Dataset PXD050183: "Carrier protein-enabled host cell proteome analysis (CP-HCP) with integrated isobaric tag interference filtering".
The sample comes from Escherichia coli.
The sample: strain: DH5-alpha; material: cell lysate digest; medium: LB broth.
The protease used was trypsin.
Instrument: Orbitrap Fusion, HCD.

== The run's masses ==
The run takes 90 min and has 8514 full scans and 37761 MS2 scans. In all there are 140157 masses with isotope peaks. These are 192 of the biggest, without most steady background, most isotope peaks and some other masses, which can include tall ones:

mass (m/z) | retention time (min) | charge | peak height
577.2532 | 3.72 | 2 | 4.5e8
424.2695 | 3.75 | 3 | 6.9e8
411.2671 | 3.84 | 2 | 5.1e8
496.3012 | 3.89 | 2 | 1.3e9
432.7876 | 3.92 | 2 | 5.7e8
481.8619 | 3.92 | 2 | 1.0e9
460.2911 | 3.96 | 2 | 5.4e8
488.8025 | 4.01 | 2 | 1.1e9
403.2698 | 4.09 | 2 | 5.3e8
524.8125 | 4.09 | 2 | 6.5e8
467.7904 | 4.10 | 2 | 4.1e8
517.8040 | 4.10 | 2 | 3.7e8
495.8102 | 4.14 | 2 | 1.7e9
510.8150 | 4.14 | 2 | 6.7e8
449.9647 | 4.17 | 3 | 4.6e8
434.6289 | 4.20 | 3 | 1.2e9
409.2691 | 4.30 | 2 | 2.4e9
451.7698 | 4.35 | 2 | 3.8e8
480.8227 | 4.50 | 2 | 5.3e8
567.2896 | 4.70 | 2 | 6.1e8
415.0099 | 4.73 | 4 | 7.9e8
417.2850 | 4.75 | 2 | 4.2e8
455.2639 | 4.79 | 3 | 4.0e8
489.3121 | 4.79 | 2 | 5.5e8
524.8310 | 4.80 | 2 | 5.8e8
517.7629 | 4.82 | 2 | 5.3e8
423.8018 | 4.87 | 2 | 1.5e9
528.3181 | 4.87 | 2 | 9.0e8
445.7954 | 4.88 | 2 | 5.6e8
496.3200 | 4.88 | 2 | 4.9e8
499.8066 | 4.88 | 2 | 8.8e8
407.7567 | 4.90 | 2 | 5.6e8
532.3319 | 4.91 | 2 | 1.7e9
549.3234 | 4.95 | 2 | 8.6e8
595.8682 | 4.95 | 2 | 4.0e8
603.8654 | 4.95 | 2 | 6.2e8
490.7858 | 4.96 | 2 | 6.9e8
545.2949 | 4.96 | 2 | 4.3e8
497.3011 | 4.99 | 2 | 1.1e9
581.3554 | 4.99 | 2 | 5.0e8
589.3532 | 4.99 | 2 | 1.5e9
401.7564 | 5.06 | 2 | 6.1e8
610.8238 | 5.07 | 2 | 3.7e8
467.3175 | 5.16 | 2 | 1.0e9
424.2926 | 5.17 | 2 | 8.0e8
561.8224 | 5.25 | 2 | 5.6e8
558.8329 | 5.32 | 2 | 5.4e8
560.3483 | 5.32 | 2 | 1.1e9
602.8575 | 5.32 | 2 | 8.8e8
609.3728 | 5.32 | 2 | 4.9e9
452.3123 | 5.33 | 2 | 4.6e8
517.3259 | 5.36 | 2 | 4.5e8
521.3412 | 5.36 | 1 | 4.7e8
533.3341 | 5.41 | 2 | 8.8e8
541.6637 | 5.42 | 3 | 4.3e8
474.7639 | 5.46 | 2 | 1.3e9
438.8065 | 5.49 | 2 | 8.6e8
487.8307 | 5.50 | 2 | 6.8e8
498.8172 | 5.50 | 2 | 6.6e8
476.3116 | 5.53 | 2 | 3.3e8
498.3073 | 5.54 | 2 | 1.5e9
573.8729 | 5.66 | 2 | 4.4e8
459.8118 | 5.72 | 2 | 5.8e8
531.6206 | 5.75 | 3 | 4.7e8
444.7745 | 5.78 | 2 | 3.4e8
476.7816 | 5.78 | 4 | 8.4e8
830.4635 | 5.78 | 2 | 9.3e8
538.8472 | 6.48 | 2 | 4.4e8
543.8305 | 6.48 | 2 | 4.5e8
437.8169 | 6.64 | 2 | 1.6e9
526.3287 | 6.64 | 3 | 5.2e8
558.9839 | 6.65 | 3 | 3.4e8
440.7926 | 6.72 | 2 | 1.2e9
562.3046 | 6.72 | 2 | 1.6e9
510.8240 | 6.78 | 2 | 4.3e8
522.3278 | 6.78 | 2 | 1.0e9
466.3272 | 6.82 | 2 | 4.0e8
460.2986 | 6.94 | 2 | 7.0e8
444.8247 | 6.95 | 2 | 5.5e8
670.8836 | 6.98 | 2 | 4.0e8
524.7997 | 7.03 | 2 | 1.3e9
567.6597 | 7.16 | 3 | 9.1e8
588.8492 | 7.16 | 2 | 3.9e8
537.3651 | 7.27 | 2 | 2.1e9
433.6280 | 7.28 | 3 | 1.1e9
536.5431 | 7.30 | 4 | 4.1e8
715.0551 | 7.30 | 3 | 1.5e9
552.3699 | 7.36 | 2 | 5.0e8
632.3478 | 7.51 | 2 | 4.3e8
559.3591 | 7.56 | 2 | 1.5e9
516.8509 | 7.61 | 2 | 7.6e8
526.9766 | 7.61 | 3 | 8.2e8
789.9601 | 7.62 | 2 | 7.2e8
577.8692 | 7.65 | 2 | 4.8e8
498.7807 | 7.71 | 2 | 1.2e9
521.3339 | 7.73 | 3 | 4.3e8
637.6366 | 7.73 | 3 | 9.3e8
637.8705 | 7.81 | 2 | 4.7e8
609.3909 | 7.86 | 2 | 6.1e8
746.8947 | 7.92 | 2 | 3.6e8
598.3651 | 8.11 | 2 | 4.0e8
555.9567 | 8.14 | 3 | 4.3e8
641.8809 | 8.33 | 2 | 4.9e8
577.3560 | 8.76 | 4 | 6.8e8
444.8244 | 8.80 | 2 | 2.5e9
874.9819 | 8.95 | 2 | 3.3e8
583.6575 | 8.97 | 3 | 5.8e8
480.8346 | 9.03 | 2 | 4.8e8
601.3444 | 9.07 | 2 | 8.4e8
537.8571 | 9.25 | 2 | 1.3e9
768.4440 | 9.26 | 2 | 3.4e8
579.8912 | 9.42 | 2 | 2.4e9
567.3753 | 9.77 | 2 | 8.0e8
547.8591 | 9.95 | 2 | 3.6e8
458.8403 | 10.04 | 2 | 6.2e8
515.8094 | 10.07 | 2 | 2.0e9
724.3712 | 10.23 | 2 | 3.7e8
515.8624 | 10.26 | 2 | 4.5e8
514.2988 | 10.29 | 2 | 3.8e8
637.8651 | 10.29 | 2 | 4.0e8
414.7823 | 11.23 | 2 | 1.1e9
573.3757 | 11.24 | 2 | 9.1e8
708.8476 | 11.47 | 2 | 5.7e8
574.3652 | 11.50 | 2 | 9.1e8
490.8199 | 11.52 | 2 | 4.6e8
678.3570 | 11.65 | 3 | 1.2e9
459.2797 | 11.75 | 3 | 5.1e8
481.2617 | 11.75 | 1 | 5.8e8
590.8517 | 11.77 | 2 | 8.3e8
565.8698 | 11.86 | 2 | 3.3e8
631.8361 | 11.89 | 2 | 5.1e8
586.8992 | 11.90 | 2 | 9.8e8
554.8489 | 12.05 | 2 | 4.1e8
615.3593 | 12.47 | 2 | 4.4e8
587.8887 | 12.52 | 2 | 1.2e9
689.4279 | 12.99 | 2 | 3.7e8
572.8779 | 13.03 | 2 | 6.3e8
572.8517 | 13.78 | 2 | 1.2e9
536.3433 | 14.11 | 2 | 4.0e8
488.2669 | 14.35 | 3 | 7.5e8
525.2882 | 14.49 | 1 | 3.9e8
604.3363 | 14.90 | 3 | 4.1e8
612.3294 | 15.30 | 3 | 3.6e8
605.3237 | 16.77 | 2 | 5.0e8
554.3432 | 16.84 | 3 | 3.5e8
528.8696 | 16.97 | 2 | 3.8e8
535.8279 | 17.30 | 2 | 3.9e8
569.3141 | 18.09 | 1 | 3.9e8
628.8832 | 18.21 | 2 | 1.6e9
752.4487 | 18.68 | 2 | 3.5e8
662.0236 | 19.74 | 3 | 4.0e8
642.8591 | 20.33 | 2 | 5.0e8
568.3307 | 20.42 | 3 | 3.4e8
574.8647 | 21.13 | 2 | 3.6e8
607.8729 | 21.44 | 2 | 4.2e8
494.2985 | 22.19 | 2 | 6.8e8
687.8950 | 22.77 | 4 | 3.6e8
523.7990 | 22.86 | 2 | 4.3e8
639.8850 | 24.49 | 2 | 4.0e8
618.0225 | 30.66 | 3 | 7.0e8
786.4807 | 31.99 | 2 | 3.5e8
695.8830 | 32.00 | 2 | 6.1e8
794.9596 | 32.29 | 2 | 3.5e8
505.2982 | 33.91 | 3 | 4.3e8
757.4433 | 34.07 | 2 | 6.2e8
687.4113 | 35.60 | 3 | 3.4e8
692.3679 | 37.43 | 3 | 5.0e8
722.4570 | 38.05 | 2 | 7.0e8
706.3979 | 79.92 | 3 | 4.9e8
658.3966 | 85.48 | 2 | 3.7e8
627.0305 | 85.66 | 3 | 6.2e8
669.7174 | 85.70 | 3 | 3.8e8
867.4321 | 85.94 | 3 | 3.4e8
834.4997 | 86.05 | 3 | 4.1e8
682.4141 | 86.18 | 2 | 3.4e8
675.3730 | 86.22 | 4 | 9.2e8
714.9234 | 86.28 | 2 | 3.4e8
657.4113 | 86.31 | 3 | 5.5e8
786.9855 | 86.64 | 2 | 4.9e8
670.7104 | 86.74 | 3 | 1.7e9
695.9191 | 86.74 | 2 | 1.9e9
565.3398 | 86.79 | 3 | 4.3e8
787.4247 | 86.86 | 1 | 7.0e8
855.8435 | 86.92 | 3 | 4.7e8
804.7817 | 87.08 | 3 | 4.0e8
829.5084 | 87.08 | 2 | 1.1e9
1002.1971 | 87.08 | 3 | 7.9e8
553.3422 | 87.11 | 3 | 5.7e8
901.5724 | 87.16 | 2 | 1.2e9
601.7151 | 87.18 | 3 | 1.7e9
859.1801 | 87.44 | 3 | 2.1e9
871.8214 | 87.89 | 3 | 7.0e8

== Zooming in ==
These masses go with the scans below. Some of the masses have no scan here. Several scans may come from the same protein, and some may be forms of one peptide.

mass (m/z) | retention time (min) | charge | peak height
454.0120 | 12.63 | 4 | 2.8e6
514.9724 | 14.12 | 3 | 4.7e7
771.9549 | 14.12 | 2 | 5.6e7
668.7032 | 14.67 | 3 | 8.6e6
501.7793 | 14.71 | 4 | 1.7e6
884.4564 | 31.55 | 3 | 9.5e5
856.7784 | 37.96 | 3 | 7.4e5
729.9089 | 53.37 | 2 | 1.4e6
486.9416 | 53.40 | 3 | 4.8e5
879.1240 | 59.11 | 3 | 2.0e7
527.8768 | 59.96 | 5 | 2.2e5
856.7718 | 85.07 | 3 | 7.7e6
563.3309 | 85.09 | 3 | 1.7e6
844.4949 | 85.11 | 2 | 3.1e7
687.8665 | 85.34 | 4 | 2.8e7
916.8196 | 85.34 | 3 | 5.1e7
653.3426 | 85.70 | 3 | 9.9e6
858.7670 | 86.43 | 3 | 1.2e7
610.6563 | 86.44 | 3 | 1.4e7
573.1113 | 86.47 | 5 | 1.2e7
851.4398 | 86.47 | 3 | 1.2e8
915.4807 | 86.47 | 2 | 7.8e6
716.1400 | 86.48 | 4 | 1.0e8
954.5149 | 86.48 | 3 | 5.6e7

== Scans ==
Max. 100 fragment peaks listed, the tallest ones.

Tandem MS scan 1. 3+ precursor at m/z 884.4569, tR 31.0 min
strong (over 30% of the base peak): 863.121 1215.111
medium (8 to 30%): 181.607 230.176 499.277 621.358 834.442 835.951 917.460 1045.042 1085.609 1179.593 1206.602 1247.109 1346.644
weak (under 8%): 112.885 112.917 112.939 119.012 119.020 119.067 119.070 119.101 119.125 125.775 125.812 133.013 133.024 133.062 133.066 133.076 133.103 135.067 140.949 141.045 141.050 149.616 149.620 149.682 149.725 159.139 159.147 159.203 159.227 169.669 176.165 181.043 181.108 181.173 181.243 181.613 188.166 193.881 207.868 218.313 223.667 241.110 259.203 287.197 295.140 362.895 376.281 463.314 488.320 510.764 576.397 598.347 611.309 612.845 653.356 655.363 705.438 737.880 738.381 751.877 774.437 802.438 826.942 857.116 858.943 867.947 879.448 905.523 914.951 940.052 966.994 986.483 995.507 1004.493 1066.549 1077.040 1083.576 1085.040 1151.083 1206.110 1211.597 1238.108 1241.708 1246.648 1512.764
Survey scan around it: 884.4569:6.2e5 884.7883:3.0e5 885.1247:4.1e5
Ion assignments: [(287.197, "b1"), (376.281, "y1"), (463.314, "y2"), (499.277, "b3"), (576.397, "y3"), (598.347, "b4"), (621.358, "y9-CH4SO++"), (653.356, "y9++"), (655.363, "b5"), (705.438, "y4"), (751.877, "b12++"), (774.437, "a6"), (802.438, "b6"), (835.951, "y13-CH4SO++"), (858.943, "y13-H2O++"), (863.121, "precursor-CH4SO+++"), (867.947, "y13++"), (905.523, "y6"), (917.460, "b7"), (986.483, "b8-H2O"), (1004.493, "b8"), (1045.042, "y17-CH4SO++"), (1077.040, "y17++"), (1085.609, "y8-CH4SO"), (1241.708, "y9-CH4SO"), (1346.644, "b11")]
Proposed peptide: [TMT6plex]-GPDVGFDSINDRPM[Oxidation]AEELSK[TMT6plex] (0.99)

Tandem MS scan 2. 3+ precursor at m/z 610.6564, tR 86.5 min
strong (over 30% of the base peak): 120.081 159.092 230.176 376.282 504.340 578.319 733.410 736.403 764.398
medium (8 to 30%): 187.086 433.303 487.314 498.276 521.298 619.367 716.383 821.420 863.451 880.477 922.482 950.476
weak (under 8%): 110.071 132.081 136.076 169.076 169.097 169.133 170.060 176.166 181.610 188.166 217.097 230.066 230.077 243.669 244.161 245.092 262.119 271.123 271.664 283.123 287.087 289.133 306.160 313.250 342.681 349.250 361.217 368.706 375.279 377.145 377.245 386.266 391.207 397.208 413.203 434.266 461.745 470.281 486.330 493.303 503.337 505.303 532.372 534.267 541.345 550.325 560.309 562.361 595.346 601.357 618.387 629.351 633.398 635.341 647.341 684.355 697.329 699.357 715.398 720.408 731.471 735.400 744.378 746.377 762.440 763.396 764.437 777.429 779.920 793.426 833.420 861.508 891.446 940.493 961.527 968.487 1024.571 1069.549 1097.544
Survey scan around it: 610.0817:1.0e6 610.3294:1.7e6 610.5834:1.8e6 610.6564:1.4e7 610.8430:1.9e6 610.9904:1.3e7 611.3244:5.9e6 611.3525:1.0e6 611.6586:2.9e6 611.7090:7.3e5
Ion assignments: [(120.081, "F immonium"), (159.092, "W immonium"), (230.077, "int(ND)"), (244.161, "y2-NH3++"), (349.250, "a1"), (376.282, "y1"), (377.245, "b1"), (434.266, "b2"), (486.330, "y2-H2O"), (487.314, "y2-NH3"), (493.303, "a3"), (504.340, "y2"), (521.298, "b3"), (550.325, "a4"), (560.309, "b4-H2O"), (578.319, "b4"), (601.357, "y3-H2O"), (619.367, "y3"), (715.398, "y4-H2O"), (716.383, "y4-NH3"), (733.410, "y4"), (736.403, "a5"), (746.377, "b5-H2O"), (764.398, "b5"), (863.451, "y5-NH3"), (880.477, "y5"), (922.482, "a6"), (950.476, "b6"), (1069.549, "a7"), (1097.544, "b7")]
Proposed peptide: [TMT6plex]-FGSGWWFNDQK[TMT6plex] (0.99)

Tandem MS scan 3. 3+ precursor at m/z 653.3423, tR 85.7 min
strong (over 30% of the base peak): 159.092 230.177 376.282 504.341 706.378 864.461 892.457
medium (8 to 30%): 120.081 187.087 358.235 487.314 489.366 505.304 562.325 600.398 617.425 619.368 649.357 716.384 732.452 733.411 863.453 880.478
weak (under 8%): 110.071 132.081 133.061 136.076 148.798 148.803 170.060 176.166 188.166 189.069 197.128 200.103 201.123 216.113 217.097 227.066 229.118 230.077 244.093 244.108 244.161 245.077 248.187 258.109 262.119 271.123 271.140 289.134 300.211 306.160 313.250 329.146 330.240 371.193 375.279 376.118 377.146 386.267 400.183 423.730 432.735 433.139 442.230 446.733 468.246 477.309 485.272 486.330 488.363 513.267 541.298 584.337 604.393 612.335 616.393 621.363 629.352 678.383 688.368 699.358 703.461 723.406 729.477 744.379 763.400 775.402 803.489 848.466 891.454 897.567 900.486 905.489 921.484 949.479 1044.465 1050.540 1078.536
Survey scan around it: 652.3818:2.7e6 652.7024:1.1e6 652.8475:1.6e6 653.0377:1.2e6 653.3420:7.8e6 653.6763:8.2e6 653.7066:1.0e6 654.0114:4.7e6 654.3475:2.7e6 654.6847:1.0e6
Against scan 2, the neutral mass is about 128.06 Da heavier. The peaks in common include scan 2's y1, y2, y3, y4 and y5. Moved by the same mass: scan 2's b1 to 505.304 (b2 here), b2 to 562.325 (b3 here), b3 to 649.357 (b4 here), b4 to 706.378 (b5 here), b5 to 892.457 (b6 here).
Ion assignments: [(120.081, "F immonium"), (159.092, "W immonium"), (216.113, "int(GW-CO)"), (230.077, "int(ND)"), (244.093, "int(DQ)"), (244.108, "int(GW)"), (244.161, "y2-NH3++"), (262.119, "int(FN)"), (330.240, "a1"), (358.235, "b1"), (376.282, "y1"), (477.309, "a2"), (486.330, "y2-H2O"), (487.314, "y2-NH3"), (504.341, "y2"), (505.304, "b2"), (562.325, "b3"), (619.368, "y3"), (621.363, "a4"), (649.357, "b4"), (678.383, "a5"), (688.368, "b5-H2O"), (706.378, "b5"), (716.384, "y4-NH3"), (733.411, "y4"), (863.453, "y5-NH3"), (864.461, "a6"), (880.478, "y5"), (892.457, "b6"), (1050.540, "a7"), (1078.536, "b7")]
Proposed peptide: [TMT6plex]-QFGSGWWFNDQK[TMT6plex] (0.99)

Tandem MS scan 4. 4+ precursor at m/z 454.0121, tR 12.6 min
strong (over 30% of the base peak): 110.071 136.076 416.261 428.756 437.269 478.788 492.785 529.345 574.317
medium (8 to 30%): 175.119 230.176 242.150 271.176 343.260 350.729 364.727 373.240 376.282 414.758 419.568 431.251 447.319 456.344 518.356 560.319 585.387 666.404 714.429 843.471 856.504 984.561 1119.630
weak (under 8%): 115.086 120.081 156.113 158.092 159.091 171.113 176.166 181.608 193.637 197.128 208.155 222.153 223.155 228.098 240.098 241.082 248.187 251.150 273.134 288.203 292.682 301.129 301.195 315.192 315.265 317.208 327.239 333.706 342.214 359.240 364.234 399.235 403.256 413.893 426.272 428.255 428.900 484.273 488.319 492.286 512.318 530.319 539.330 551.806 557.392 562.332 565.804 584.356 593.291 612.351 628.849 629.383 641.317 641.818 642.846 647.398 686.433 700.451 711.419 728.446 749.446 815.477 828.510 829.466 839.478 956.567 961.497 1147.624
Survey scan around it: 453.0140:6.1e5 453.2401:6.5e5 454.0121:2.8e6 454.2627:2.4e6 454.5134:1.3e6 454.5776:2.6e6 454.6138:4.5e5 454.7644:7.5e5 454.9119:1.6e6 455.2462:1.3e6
Ion assignments: [(110.071, "H immonium"), (136.076, "Y immonium"), (158.092, "y1-NH3"), (159.091, "W immonium"), (171.113, "int(IG)"), (175.119, "y1"), (193.637, "b1++"), (222.153, "b2++"), (223.155, "int(HI-CO)"), (242.150, "int(IGA)"), (251.150, "int(HI)"), (271.176, "y2-NH3"), (273.134, "int(YH-CO)"), (288.203, "y2"), (301.129, "int(YH)"), (315.192, "b3++"), (333.706, "y6++"), (342.214, "y3-NH3"), (359.240, "y3"), (364.727, "b4++"), (399.235, "y4-NH3"), (416.261, "y4"), (426.272, "b2-NH3"), (428.756, "b5++"), (428.900, "b8+++"), (484.273, "b6-NH3++"), (492.785, "b6++"), (512.318, "y5-NH3"), (529.345, "y5"), (565.804, "b7-NH3++"), (574.317, "b7++"), (612.351, "b3-NH3"), (629.383, "b3"), (642.846, "b8++"), (666.404, "y6"), (700.451, "a4"), (711.419, "b4-NH3"), (728.446, "b4"), (828.510, "a5"), (829.466, "y7"), (839.478, "b5-NH3"), (856.504, "b5"), (956.567, "a6"), (984.561, "b6"), (1119.630, "a7"), (1147.624, "b7")]
Proposed peptide: [TMT6plex]-RGWVQQYHIGALR (0.99)

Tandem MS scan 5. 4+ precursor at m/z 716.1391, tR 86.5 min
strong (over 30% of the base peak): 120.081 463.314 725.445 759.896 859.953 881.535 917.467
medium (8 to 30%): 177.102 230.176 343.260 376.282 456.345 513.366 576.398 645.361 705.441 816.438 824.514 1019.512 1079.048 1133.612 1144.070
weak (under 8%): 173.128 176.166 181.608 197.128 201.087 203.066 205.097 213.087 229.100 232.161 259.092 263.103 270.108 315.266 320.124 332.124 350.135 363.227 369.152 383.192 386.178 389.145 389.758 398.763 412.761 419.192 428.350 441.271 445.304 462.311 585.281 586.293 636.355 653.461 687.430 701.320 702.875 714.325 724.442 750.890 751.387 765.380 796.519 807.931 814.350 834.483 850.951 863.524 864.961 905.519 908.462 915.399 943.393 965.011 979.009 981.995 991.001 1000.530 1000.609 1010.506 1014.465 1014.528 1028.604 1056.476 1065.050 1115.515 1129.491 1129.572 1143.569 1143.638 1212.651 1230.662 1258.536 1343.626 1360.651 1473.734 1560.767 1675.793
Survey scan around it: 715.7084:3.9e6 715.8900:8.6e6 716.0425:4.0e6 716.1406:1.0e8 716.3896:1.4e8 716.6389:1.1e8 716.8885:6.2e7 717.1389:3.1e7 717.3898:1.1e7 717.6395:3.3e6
Relative to scan 1, the neutral mass is about 210.18 Da heavier. The peaks in common include that scan's y1, y2, y3, y4 and y6.
Ion assignments: [(120.081, "F immonium"), (177.102, "int(GF-CO)"), (201.087, "int(AE)"), (203.066, "int(DS)"), (205.097, "int(GF)"), (213.087, "int(PD)"), (229.100, "int(PM)"), (232.161, "y2++"), (259.092, "int(EE)"), (263.103, "int(FD)"), (270.108, "int(GPD)"), (315.266, "a1"), (320.124, "int(GFD)"), (332.124, "int(FDS-H2O)"), (343.260, "b1"), (350.135, "int(FDS)"), (376.282, "y1"), (383.192, "int(LGPD)"), (386.178, "int(NDR)"), (419.192, "int(DVGF)"), (428.350, "a2"), (445.304, "y2-H2O"), (456.345, "b2"), (463.314, "y2"), (513.366, "b3"), (576.398, "y3"), (636.355, "y9-H2O++"), (645.361, "y9++"), (687.430, "y4-H2O"), (702.875, "y10++"), (705.441, "y4"), (725.445, "b5"), (750.890, "y11-H2O++"), (751.387, "y18+++"), (759.896, "y11++"), (796.519, "a6"), (807.931, "y12-NH3++"), (816.438, "y12++"), (824.514, "b6"), (834.483, "y5"), (850.951, "y13-H2O++"), (859.953, "y13++"), (863.524, "b7-H2O"), (864.961, "b14++"), (881.535, "b7"), (905.519, "y6"), (908.462, "y14-H2O++"), (917.467, "y14++"), (979.009, "b16++"), (981.995, "y15-H2O++"), (991.001, "y15++"), (1000.609, "a8"), (1010.506, "y16-H2O++"), (1014.528, "b17++"), (1019.512, "y16++"), (1028.604, "b8"), (1079.048, "b18++"), (1133.612, "y8"), (1143.569, "b19++"), (1143.638, "b9"), (1144.070, "b19++ isotope"), (1212.651, "b10-H2O"), (1230.662, "b10")]
Proposed peptide: [TMT6plex]-LLGPDVGFDSINDRPMAEELSK[TMT6plex] (0.99)

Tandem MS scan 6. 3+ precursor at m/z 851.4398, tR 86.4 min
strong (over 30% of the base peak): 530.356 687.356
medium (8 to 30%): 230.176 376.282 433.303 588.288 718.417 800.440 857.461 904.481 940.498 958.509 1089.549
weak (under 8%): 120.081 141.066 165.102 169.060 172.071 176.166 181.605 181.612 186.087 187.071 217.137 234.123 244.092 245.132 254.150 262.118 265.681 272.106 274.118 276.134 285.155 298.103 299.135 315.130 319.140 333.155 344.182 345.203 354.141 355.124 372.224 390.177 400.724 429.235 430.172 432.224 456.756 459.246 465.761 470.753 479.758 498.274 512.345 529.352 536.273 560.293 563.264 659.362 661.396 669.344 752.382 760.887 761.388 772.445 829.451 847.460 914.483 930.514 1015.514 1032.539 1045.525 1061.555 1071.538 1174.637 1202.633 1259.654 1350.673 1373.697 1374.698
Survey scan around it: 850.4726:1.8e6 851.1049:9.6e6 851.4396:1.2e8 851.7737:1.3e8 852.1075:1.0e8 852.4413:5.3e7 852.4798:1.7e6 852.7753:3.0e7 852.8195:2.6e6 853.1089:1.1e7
Ion assignments: [(120.081, "F immonium"), (169.060, "int(GE-H2O)"), (172.071, "int(GN)"), (186.087, "int(QG)"), (187.071, "int(GE)"), (217.137, "int(MI-CO)"), (234.123, "int(NF-CO)"), (244.092, "int(NE)"), (245.132, "int(MI)"), (262.118, "int(NF)"), (265.681, "y3++"), (276.134, "int(FQ)"), (285.155, "int(IGN)"), (315.130, "int(QGE)"), (319.140, "int(GNF)"), (333.155, "int(FQG)"), (345.203, "b1"), (376.282, "y1"), (390.177, "int(NFQ)"), (432.224, "int(IGNF)"), (433.303, "y2"), (459.246, "b2"), (512.345, "y3-H2O"), (530.356, "y3"), (560.293, "a3"), (588.288, "b3"), (659.362, "a4"), (661.396, "y4"), (669.344, "b4-H2O"), (687.356, "b4"), (718.417, "y5"), (772.445, "a5"), (800.440, "b5"), (829.451, "y6-H2O"), (847.460, "y6"), (857.461, "b6"), (904.481, "y7"), (930.514, "a7"), (940.498, "b7-H2O"), (958.509, "b7"), (1015.514, "y8-NH3"), (1032.539, "y8"), (1061.555, "a8"), (1071.538, "b8-H2O"), (1089.549, "b8"), (1174.637, "a9"), (1202.633, "b9"), (1259.654, "b10"), (1350.673, "y11"), (1373.697, "b11"), (1374.698, "b11 isotope")]
Proposed peptide: [TMT6plex]-DNEVLGTMIGNFQGEGMPGK[TMT6plex] (0.99)

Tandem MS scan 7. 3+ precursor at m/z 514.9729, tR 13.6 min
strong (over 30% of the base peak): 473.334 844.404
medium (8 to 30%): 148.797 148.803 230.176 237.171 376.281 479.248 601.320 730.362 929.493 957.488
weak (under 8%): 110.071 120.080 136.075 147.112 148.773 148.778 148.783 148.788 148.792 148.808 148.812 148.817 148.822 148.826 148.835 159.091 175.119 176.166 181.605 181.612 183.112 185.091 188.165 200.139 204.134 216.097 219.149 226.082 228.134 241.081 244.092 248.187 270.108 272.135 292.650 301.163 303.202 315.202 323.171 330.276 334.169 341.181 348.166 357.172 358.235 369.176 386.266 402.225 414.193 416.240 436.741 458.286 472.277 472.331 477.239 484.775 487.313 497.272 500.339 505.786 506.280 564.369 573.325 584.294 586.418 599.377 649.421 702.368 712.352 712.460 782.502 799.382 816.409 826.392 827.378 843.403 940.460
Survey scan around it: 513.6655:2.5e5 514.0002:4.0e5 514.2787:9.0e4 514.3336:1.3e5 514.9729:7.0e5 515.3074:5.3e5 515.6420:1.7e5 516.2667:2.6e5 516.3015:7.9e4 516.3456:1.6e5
Ion assignments: [(237.171, "y2++"), (358.235, "b1"), (376.281, "y1"), (472.277, "b2"), (473.334, "y2"), (573.325, "a3"), (584.294, "b3-NH3"), (586.418, "y3"), (601.320, "b3"), (702.368, "a4"), (712.352, "b4-H2O"), (730.362, "b4"), (816.409, "a5"), (826.392, "b5-H2O"), (827.378, "b5-NH3"), (844.404, "b5"), (929.493, "a6"), (940.460, "b6-NH3"), (957.488, "b6")]
Proposed peptide: [TMT6plex]-QNEENLLPK[TMT6plex] (0.99)

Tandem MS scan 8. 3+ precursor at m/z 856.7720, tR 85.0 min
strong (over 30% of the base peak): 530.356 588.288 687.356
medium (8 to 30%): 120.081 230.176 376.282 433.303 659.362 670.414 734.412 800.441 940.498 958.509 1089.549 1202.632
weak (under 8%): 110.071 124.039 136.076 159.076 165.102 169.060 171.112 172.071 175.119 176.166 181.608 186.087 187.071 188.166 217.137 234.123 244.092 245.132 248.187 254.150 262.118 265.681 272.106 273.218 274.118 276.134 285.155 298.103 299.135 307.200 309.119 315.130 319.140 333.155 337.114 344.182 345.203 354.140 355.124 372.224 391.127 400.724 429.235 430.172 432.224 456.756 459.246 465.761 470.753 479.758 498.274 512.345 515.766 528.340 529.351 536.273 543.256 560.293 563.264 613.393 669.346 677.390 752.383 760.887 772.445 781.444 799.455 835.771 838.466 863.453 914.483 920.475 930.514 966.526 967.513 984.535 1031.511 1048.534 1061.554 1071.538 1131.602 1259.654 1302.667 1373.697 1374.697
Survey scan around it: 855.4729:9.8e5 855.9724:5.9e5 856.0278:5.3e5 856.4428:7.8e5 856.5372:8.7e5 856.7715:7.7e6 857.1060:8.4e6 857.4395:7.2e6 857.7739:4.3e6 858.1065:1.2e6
Against scan 6, this peptide measures about 16.00 Da heavier. Recurring here: scan 6's b8, b9, b10, b11, y1, y2, y3 and y3++. Shifted by that mass: that scan's y4 to 677.390, y5 to 734.412, y6 to 863.453, y7 to 920.475, y8 to 1048.534.
Ion assignments: [(120.081, "F immonium"), (159.076, "int(GT)"), (169.060, "int(GE-H2O)"), (171.112, "int(LG)"), (172.071, "int(GN)"), (186.087, "int(QG)"), (187.071, "int(GE)"), (217.137, "int(MI-CO)"), (234.123, "int(NF-CO)"), (244.092, "int(NE)"), (245.132, "int(MI)"), (262.118, "int(NF)"), (265.681, "y3++"), (276.134, "int(FQ)"), (285.155, "int(IGN)"), (315.130, "int(QGE)"), (319.140, "int(GNF)"), (333.155, "int(FQG)"), (345.203, "b1"), (376.282, "y1"), (432.224, "y6++"), (433.303, "y2"), (459.246, "b2"), (512.345, "y3-H2O"), (515.766, "y8-H2O++"), (530.356, "y3"), (560.293, "a3"), (588.288, "b3"), (613.393, "y4-CH4SO"), (659.362, "a4"), (669.346, "b4-H2O"), (670.414, "y5-CH4SO"), (677.390, "y4"), (687.356, "b4"), (734.412, "y5"), (772.445, "a5"), (799.455, "y6-CH4SO"), (800.441, "b5"), (863.453, "y6"), (920.475, "y7"), (930.514, "a7"), (940.498, "b7-H2O"), (958.509, "b7"), (984.535, "y8-CH4SO"), (1031.511, "y8-NH3"), (1048.534, "y8"), (1061.554, "a8"), (1071.538, "b8-H2O"), (1089.549, "b8"), (1131.602, "y9-CH4SO"), (1202.632, "b9"), (1259.654, "b10"), (1302.667, "y11-CH4SO"), (1373.697, "b11"), (1374.697, "b11 isotope")]
Proposed peptide: [TMT6plex]-DNEVLGTMIGNFQGEGM[Oxidation]PGK[TMT6plex] (0.99)

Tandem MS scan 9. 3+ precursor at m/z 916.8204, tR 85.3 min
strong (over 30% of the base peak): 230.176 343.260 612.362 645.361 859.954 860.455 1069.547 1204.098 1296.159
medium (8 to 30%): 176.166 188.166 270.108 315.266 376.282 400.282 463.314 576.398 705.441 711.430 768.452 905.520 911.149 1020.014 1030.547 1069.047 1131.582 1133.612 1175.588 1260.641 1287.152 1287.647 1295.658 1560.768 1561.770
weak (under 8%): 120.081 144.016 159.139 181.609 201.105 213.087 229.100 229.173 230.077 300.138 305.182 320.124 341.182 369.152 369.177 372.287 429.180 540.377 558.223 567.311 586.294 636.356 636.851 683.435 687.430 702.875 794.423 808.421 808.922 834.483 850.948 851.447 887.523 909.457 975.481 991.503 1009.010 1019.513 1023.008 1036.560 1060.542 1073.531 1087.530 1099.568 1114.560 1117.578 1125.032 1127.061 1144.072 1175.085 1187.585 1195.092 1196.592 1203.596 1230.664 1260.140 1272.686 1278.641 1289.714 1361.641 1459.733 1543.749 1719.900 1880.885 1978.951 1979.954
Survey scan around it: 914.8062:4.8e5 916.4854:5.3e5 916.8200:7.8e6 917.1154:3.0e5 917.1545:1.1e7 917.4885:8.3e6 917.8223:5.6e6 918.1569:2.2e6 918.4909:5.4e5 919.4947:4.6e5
Compared with scan 5, this peptide measures about 113.09 Da lighter. Recurring here: scan 5's y4, y5, y6, y8, y9++, y10++, y13++ and y16++. Moved by the same mass: scan 5's b3 to 400.282 (b2 here), b5 to 612.362 (b4 here), b6 to 711.430 (b5 here), b7 to 768.452 (b6 here), b9 to 1030.547 (b8 here).
Ion assignments: [(120.081, "F immonium"), (201.105, "int(PM-CO)"), (213.087, "int(PD)"), (229.100, "int(PM)"), (230.077, "int(ND)"), (270.108, "int(GPD)"), (300.138, "int(PMA)"), (315.266, "a1"), (320.124, "int(GFD)"), (343.260, "b1"), (369.177, "int(GPDV)"), (372.287, "a2"), (376.282, "y1"), (400.282, "b2"), (429.180, "int(PMAE)"), (463.314, "y2"), (558.223, "int(PMAEE)"), (567.311, "y8++"), (576.398, "y3"), (612.362, "b4"), (636.356, "y9-H2O++"), (636.851, "y9-NH3++"), (645.361, "y9++"), (683.435, "a5"), (687.430, "y4-H2O"), (702.875, "y10++"), (705.441, "y4"), (711.430, "b5"), (768.452, "b6"), (808.421, "b13++"), (808.922, "b13++ isotope"), (834.483, "y5"), (850.948, "y13-H2O++"), (851.447, "y13-NH3++"), (859.954, "y13++"), (860.455, "y13++ isotope"), (905.520, "y6"), (911.149, "precursor-NH3+++"), (1019.513, "y16++"), (1030.547, "b8"), (1036.560, "y7"), (1060.542, "y17-NH3++"), (1069.047, "y17++"), (1099.568, "b9-H2O"), (1117.578, "b9"), (1133.612, "y8"), (1175.085, "y19++"), (1195.092, "y20-NH3++"), (1203.596, "y20++"), (1230.664, "b10"), (1272.686, "y9-NH3"), (1289.714, "y9"), (1459.733, "b12")]
Proposed peptide: [TMT6plex]-LGPDVGFDSINDRPMAEELSK[TMT6plex] (0.99)

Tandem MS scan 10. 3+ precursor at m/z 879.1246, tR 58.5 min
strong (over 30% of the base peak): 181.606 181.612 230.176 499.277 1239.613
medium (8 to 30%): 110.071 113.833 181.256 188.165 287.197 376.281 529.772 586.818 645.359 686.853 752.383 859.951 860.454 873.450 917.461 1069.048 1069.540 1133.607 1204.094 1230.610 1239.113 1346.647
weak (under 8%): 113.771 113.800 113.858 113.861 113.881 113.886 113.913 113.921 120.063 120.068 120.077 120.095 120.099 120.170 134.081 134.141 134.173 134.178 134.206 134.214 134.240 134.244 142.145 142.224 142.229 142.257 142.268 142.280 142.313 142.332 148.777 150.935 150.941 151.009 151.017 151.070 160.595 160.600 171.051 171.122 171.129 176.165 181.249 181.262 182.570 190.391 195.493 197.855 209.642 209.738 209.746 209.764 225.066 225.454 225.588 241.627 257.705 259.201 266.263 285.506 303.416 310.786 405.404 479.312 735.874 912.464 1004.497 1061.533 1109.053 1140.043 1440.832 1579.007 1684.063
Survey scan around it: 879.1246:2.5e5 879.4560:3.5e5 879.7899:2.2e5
Compared with scan 1, the neutral mass is about 16.00 Da lighter. Shared peaks include that scan's b1, b3, b7, b8, b11 and y1. Moved by the same mass, divided by the ion's charge: scan 1's y9++ to 645.359, y13++ to 859.951, y17++ to 1069.048.
Ion assignments: [(259.201, "a1"), (287.197, "b1"), (376.281, "y1"), (499.277, "b3"), (645.359, "y9++"), (859.951, "y13++"), (860.454, "y13++ isotope"), (873.450, "precursor-NH3+++"), (917.461, "b7"), (1004.497, "b8"), (1069.048, "y17++"), (1069.540, "y17++ isotope"), (1133.607, "y8"), (1346.647, "b11")]
Proposed peptide: [TMT6plex]-GPDVGFDSINDRPMAEELSK[TMT6plex] (0.70)

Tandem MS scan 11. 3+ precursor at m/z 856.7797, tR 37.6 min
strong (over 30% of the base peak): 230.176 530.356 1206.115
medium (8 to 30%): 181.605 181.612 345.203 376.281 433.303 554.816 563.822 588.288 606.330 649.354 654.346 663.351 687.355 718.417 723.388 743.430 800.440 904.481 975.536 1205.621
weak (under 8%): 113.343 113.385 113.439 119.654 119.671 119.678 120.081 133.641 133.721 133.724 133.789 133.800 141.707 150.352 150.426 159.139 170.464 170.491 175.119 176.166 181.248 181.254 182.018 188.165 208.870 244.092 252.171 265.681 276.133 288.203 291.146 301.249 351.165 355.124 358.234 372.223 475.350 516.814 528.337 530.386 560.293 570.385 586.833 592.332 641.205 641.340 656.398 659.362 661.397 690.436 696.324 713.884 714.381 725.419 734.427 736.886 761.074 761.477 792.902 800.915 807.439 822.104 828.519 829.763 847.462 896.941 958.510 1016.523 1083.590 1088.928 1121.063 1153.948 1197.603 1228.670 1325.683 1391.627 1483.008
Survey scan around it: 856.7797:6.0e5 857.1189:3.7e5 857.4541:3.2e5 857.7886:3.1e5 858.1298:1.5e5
The same precursor as scan 8, but 47 min earlier. A modification may sit on another residue here, which would move the fragments between the two sites. The peaks in common include that scan's b3, b4, b5, b7, y1, y2, y3 and y3++.
Ion assignments: [(120.081, "F immonium"), (265.681, "y3++"), (345.203, "b1"), (376.281, "y1"), (433.303, "y2"), (530.356, "y3"), (560.293, "a3"), (588.288, "b3"), (659.362, "a4"), (661.397, "y4"), (687.355, "b4"), (718.417, "y5"), (723.388, "y12-H2O++"), (800.440, "b5"), (847.462, "y6"), (904.481, "y7"), (958.510, "b7")]
Proposed peptide: [TMT6plex]-DNEVLGTM[Oxidation]IGNFQGEGMPGK[TMT6plex] (0.90)

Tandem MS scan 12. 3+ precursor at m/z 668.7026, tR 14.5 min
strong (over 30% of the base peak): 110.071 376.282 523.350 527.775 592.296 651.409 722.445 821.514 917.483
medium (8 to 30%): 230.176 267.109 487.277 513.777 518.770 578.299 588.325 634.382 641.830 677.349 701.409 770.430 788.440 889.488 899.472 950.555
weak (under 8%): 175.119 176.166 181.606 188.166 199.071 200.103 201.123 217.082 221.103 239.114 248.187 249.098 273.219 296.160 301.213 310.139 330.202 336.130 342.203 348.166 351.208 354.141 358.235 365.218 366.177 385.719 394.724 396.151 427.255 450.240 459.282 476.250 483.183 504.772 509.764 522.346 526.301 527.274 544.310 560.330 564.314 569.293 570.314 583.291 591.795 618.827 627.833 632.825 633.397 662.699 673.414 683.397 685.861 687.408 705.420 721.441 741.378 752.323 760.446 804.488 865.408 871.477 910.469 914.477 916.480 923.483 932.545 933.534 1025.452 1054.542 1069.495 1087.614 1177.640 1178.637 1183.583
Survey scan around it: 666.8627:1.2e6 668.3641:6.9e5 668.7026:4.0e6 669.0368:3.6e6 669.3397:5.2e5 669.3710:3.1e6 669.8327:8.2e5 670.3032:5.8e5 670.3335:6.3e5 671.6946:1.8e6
Ion assignments: [(110.071, "H immonium"), (199.071, "int(SE-H2O)"), (200.103, "int(AQ)"), (201.123, "int(LS)"), (217.082, "int(SE)"), (239.114, "int(EH-CO)"), (249.098, "int(EH-H2O)"), (267.109, "int(EH)"), (301.213, "b1"), (336.130, "int(SEH-H2O)"), (348.166, "int(HEV-H2O)"), (354.141, "int(SEH)"), (358.235, "b2"), (366.177, "int(HEV)"), (376.282, "y1"), (396.151, "int(EHE)"), (459.282, "a3"), (483.183, "int(SEHE)"), (487.277, "b3"), (518.770, "b8-H2O++"), (523.350, "y2"), (527.775, "b8++"), (544.310, "y7++"), (560.330, "a4"), (570.314, "b4-H2O"), (583.291, "b9-H2O++"), (588.325, "b4"), (592.296, "b9++"), (632.825, "b10-H2O++"), (633.397, "y3-H2O"), (634.382, "y3-NH3"), (641.830, "b10++"), (651.409, "y3"), (662.699, "precursor-H2O+++"), (673.414, "a5"), (677.349, "b11++"), (683.397, "b5-H2O"), (701.409, "b5"), (705.420, "y4-NH3"), (722.445, "y4"), (741.378, "b12++"), (760.446, "a6"), (770.430, "b6-H2O"), (788.440, "b6"), (804.488, "y5-NH3"), (821.514, "y5"), (889.488, "a7"), (899.472, "b7-H2O"), (917.483, "b7"), (932.545, "y6-H2O"), (933.534, "y6-NH3"), (950.555, "y6"), (1054.542, "b8"), (1087.614, "y7"), (1183.583, "b9")]
Proposed peptide: [TMT6plex]-AGETLSEHEVAQFK[TMT6plex] (0.99)

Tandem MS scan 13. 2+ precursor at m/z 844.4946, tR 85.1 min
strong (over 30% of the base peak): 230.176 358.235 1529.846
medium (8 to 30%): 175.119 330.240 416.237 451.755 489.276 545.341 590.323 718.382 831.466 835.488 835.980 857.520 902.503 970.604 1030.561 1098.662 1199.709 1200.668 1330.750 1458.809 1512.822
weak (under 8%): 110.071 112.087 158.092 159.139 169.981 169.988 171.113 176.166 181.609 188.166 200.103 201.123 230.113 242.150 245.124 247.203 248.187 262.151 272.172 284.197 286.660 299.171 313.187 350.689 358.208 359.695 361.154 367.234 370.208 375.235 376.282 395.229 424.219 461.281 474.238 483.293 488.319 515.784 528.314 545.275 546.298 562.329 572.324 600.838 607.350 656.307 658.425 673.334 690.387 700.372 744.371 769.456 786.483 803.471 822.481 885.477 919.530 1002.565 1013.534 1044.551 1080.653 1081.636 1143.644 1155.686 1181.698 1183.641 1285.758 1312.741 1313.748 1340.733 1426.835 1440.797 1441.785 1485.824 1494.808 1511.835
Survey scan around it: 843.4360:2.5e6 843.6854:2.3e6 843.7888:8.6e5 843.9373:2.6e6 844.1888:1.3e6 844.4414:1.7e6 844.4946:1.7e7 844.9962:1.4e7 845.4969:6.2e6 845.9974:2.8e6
Ion assignments: [(112.087, "R-NH3 immonium"), (158.092, "y1-NH3"), (171.113, "int(LG)"), (175.119, "y1"), (200.103, "int(AQ)"), (201.123, "int(LS)"), (230.113, "int(TQ)"), (242.150, "int(QL)"), (245.124, "y2-NH3"), (262.151, "y2"), (284.197, "int(LGL)"), (299.171, "int(QLG)"), (313.187, "int(QLA)"), (358.208, "y3-NH3"), (361.154, "int(MTQ)"), (370.208, "int(AQLG)"), (375.235, "y3"), (474.238, "int(MTQL)"), (488.319, "y4"), (528.314, "y5-NH3"), (545.341, "y5"), (590.323, "b3"), (658.425, "y6"), (700.372, "b4-H2O"), (718.382, "b4"), (769.456, "y7-NH3"), (786.483, "y7"), (831.466, "b5"), (835.488, "precursor-H2O++"), (835.980, "precursor-NH3++"), (857.520, "y8"), (885.477, "b6-NH3"), (902.503, "b6"), (970.604, "y9"), (1002.565, "a7"), (1013.534, "b7-NH3"), (1030.561, "b7"), (1080.653, "y10-H2O"), (1081.636, "y10-NH3"), (1098.662, "y10"), (1143.644, "b8"), (1181.698, "y11-H2O"), (1183.641, "b9-NH3"), (1199.709, "y11"), (1200.668, "b9"), (1285.758, "a10"), (1312.741, "y12-H2O"), (1313.748, "b10"), (1330.750, "y12"), (1426.835, "b11")]
Proposed peptide: [TMT6plex]-QMTQLAQLGLLSR (0.99)

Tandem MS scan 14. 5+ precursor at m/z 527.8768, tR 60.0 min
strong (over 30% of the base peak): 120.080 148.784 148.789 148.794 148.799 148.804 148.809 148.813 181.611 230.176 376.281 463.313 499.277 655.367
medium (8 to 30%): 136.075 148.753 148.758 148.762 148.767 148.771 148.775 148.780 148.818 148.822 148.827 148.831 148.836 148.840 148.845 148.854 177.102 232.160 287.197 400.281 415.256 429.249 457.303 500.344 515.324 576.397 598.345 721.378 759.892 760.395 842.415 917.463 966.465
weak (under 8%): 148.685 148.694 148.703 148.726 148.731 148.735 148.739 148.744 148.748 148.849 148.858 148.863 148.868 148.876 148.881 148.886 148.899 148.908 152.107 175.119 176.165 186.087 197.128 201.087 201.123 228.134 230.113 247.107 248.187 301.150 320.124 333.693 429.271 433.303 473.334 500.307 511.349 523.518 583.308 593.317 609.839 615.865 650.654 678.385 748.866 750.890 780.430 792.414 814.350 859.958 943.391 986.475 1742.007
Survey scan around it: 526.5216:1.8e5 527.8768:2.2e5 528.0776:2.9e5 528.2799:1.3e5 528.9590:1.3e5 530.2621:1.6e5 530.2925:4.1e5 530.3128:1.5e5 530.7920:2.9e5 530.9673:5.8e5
Relative to scan 1, the neutral mass is about 16.00 Da lighter. Shared peaks include that scan's b1, b3, b4, b5, b7, y1, y2 and y3. Shifted by that mass, divided by the ion's charge: scan 1's y13++ to 859.958.
Ion assignments: [(120.080, "F immonium"), (232.160, "y2++"), (287.197, "b1"), (376.281, "y1"), (463.313, "y2"), (499.277, "b3"), (576.397, "y3"), (598.345, "b4"), (655.367, "b5"), (750.890, "y11-H2O++"), (759.892, "y11++"), (760.395, "y11++ isotope"), (859.958, "y13++"), (917.463, "b7")]
Proposed peptide: [TMT6plex]-GPDVGFDSINDRPMAEELSK[TMT6plex] (0.90)

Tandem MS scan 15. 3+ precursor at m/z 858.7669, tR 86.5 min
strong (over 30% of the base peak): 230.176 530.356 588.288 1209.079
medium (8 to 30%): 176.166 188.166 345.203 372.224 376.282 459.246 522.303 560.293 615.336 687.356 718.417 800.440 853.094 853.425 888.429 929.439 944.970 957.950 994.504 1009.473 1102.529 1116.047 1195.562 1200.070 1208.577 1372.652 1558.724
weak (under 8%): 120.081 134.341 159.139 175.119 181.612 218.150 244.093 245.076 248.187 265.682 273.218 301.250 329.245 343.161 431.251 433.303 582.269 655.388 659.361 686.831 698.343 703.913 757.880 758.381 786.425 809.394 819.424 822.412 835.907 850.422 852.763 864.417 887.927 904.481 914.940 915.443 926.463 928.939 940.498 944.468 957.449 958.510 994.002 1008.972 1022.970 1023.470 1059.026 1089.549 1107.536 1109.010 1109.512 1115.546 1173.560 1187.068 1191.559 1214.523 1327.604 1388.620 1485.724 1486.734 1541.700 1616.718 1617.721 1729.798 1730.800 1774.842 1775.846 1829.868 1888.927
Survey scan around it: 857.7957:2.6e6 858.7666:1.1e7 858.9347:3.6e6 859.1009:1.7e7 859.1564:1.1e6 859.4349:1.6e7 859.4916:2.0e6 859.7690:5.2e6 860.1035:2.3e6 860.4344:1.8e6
Relative to scan 6, this peptide measures about 21.98 Da heavier. Recurring here: that scan's b5, b7, b8, y1, y2, y3, y3++ and y5. Shifted by that mass: that scan's y7 to 926.463, y11 to 1372.652.
Ion assignments: [(120.081, "F immonium"), (265.682, "y3++"), (343.161, "int(NEV)"), (345.203, "b1"), (376.282, "y1"), (431.251, "a2"), (433.303, "y2"), (459.246, "b2"), (530.356, "y3"), (560.293, "a3"), (588.288, "b3"), (659.361, "a4"), (686.831, "y11++"), (687.356, "b4"), (718.417, "y5"), (800.440, "b5"), (850.422, "y14-H2O++"), (852.763, "precursor-H2O+++"), (853.094, "precursor-NH3+++"), (853.425, "precursor-NH3+++ isotope"), (887.927, "y15++"), (888.429, "y15++ isotope"), (926.463, "y7"), (940.498, "b7-H2O"), (944.468, "y16++"), (958.510, "b7"), (994.002, "y17++"), (1089.549, "b8"), (1115.546, "y19++"), (1372.652, "y11"), (1485.724, "y12"), (1486.734, "y12 isotope"), (1774.842, "y15"), (1775.846, "y15 isotope")]
Proposed peptide: [TMT6plex]-DNEVLGTMIGNFQGEGMPGK[TMT6plex], carrying a sodium ion in place of a proton (+21.982 Da) at an undetermined site (0.90)

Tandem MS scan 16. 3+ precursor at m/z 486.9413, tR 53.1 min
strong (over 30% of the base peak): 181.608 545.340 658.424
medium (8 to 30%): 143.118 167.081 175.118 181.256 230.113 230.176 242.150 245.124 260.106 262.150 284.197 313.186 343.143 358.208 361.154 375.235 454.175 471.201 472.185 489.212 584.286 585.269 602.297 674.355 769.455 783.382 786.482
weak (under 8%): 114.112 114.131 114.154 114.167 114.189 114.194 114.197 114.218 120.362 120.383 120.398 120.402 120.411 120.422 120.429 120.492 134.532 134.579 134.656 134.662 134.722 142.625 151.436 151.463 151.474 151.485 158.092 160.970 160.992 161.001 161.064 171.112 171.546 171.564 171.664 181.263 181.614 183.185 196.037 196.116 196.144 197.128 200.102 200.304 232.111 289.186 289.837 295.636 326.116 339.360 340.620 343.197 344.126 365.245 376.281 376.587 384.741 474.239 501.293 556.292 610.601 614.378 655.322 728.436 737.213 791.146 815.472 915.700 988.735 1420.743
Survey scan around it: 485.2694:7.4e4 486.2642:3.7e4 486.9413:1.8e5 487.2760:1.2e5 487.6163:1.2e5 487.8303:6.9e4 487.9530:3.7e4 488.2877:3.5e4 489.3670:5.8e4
Against scan 13, the neutral mass is about 229.17 Da lighter. Recurring here: that scan's y1, y2, y3, y5, y6 and y7. Moved by the same mass: that scan's b3 to 361.154, b4 to 489.212, b5 to 602.297.
Ion assignments: [(143.118, "int(LG-CO)"), (158.092, "y1-NH3"), (171.112, "int(LG)"), (175.118, "y1"), (200.102, "int(AQ)"), (230.113, "int(TQ)"), (232.111, "a2"), (242.150, "int(QL)"), (245.124, "y2-NH3"), (260.106, "b2"), (262.150, "y2"), (284.197, "int(LGL)"), (313.186, "int(QLA)"), (343.143, "b3-H2O"), (343.197, "int(TQL)"), (344.126, "b3-NH3"), (358.208, "y3-NH3"), (361.154, "b3"), (375.235, "y3"), (384.741, "y7-H2O++"), (471.201, "b4-H2O"), (472.185, "b4-NH3"), (474.239, "int(MTQL)"), (489.212, "b4"), (545.340, "y5"), (584.286, "b5-H2O"), (585.269, "b5-NH3"), (602.297, "b5"), (655.322, "b6-H2O"), (658.424, "y6"), (769.455, "y7-NH3"), (783.382, "b7-H2O"), (786.482, "y7")]
Proposed peptide: QMTQLAQLGLLSR (0.99)

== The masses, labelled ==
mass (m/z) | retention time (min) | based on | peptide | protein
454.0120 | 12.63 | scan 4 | [TMT6plex]-RGWVQQYHIGALR | uxaC
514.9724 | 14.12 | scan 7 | [TMT6plex]-QNEENLLPK[TMT6plex] | uxaC
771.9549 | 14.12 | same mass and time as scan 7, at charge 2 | [TMT6plex]-QNEENLLPK[TMT6plex] | uxaC
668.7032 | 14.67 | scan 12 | [TMT6plex]-AGETLSEHEVAQFK[TMT6plex] | uxaC
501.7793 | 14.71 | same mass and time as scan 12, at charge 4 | [TMT6plex]-AGETLSEHEVAQFK[TMT6plex] | uxaC
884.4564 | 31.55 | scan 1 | [TMT6plex]-GPDVGFDSINDRPM[Oxidation]AEELSK[TMT6plex] | uxaC
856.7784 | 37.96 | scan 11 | [TMT6plex]-DNEVLGTM[Oxidation]IGNFQGEGMPGK[TMT6plex] | uxaC
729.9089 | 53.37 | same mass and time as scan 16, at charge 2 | QMTQLAQLGLLSR | uxaC
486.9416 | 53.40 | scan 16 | QMTQLAQLGLLSR | uxaC
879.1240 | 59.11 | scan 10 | [TMT6plex]-GPDVGFDSINDRPMAEELSK[TMT6plex] (uncertain) | uxaC, if the peptide is right
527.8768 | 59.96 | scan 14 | [TMT6plex]-GPDVGFDSINDRPMAEELSK[TMT6plex] | uxaC
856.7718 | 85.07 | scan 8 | [TMT6plex]-DNEVLGTMIGNFQGEGM[Oxidation]PGK[TMT6plex] | uxaC
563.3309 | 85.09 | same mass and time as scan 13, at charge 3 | [TMT6plex]-QMTQLAQLGLLSR | uxaC
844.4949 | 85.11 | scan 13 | [TMT6plex]-QMTQLAQLGLLSR | uxaC
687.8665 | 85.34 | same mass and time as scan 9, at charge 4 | [TMT6plex]-LGPDVGFDSINDRPMAEELSK[TMT6plex] | uxaC
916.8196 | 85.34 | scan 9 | [TMT6plex]-LGPDVGFDSINDRPMAEELSK[TMT6plex] | uxaC
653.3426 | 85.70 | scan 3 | [TMT6plex]-QFGSGWWFNDQK[TMT6plex] | uxaC
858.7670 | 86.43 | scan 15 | [TMT6plex]-DNEVLGTMIGNFQGEGMPGK[TMT6plex] + a sodium ion in place of a proton (+21.982 Da) (site open) | uxaC
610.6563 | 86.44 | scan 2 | [TMT6plex]-FGSGWWFNDQK[TMT6plex] | uxaC
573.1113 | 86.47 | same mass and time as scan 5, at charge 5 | [TMT6plex]-LLGPDVGFDSINDRPMAEELSK[TMT6plex] | uxaC
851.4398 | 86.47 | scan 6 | [TMT6plex]-DNEVLGTMIGNFQGEGMPGK[TMT6plex] | uxaC
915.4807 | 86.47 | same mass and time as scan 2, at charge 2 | [TMT6plex]-FGSGWWFNDQK[TMT6plex] | uxaC
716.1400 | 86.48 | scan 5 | [TMT6plex]-LLGPDVGFDSINDRPMAEELSK[TMT6plex] | uxaC
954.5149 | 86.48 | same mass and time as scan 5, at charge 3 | [TMT6plex]-LLGPDVGFDSINDRPMAEELSK[TMT6plex] | uxaC

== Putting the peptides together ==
- Scans 1, 2, 3, 4, 5, 6, 7, 8, 9, 11, 12, 13, 14, 15 and 16: 10 peptides of Uronate isomerase (uxaC, P0A8G3). These scans cover residues 263-276, 290-302, 311-332, 337-345, 355-374, 376-387 and 393-405 of its 470 residues. Scan 10 may belong here too.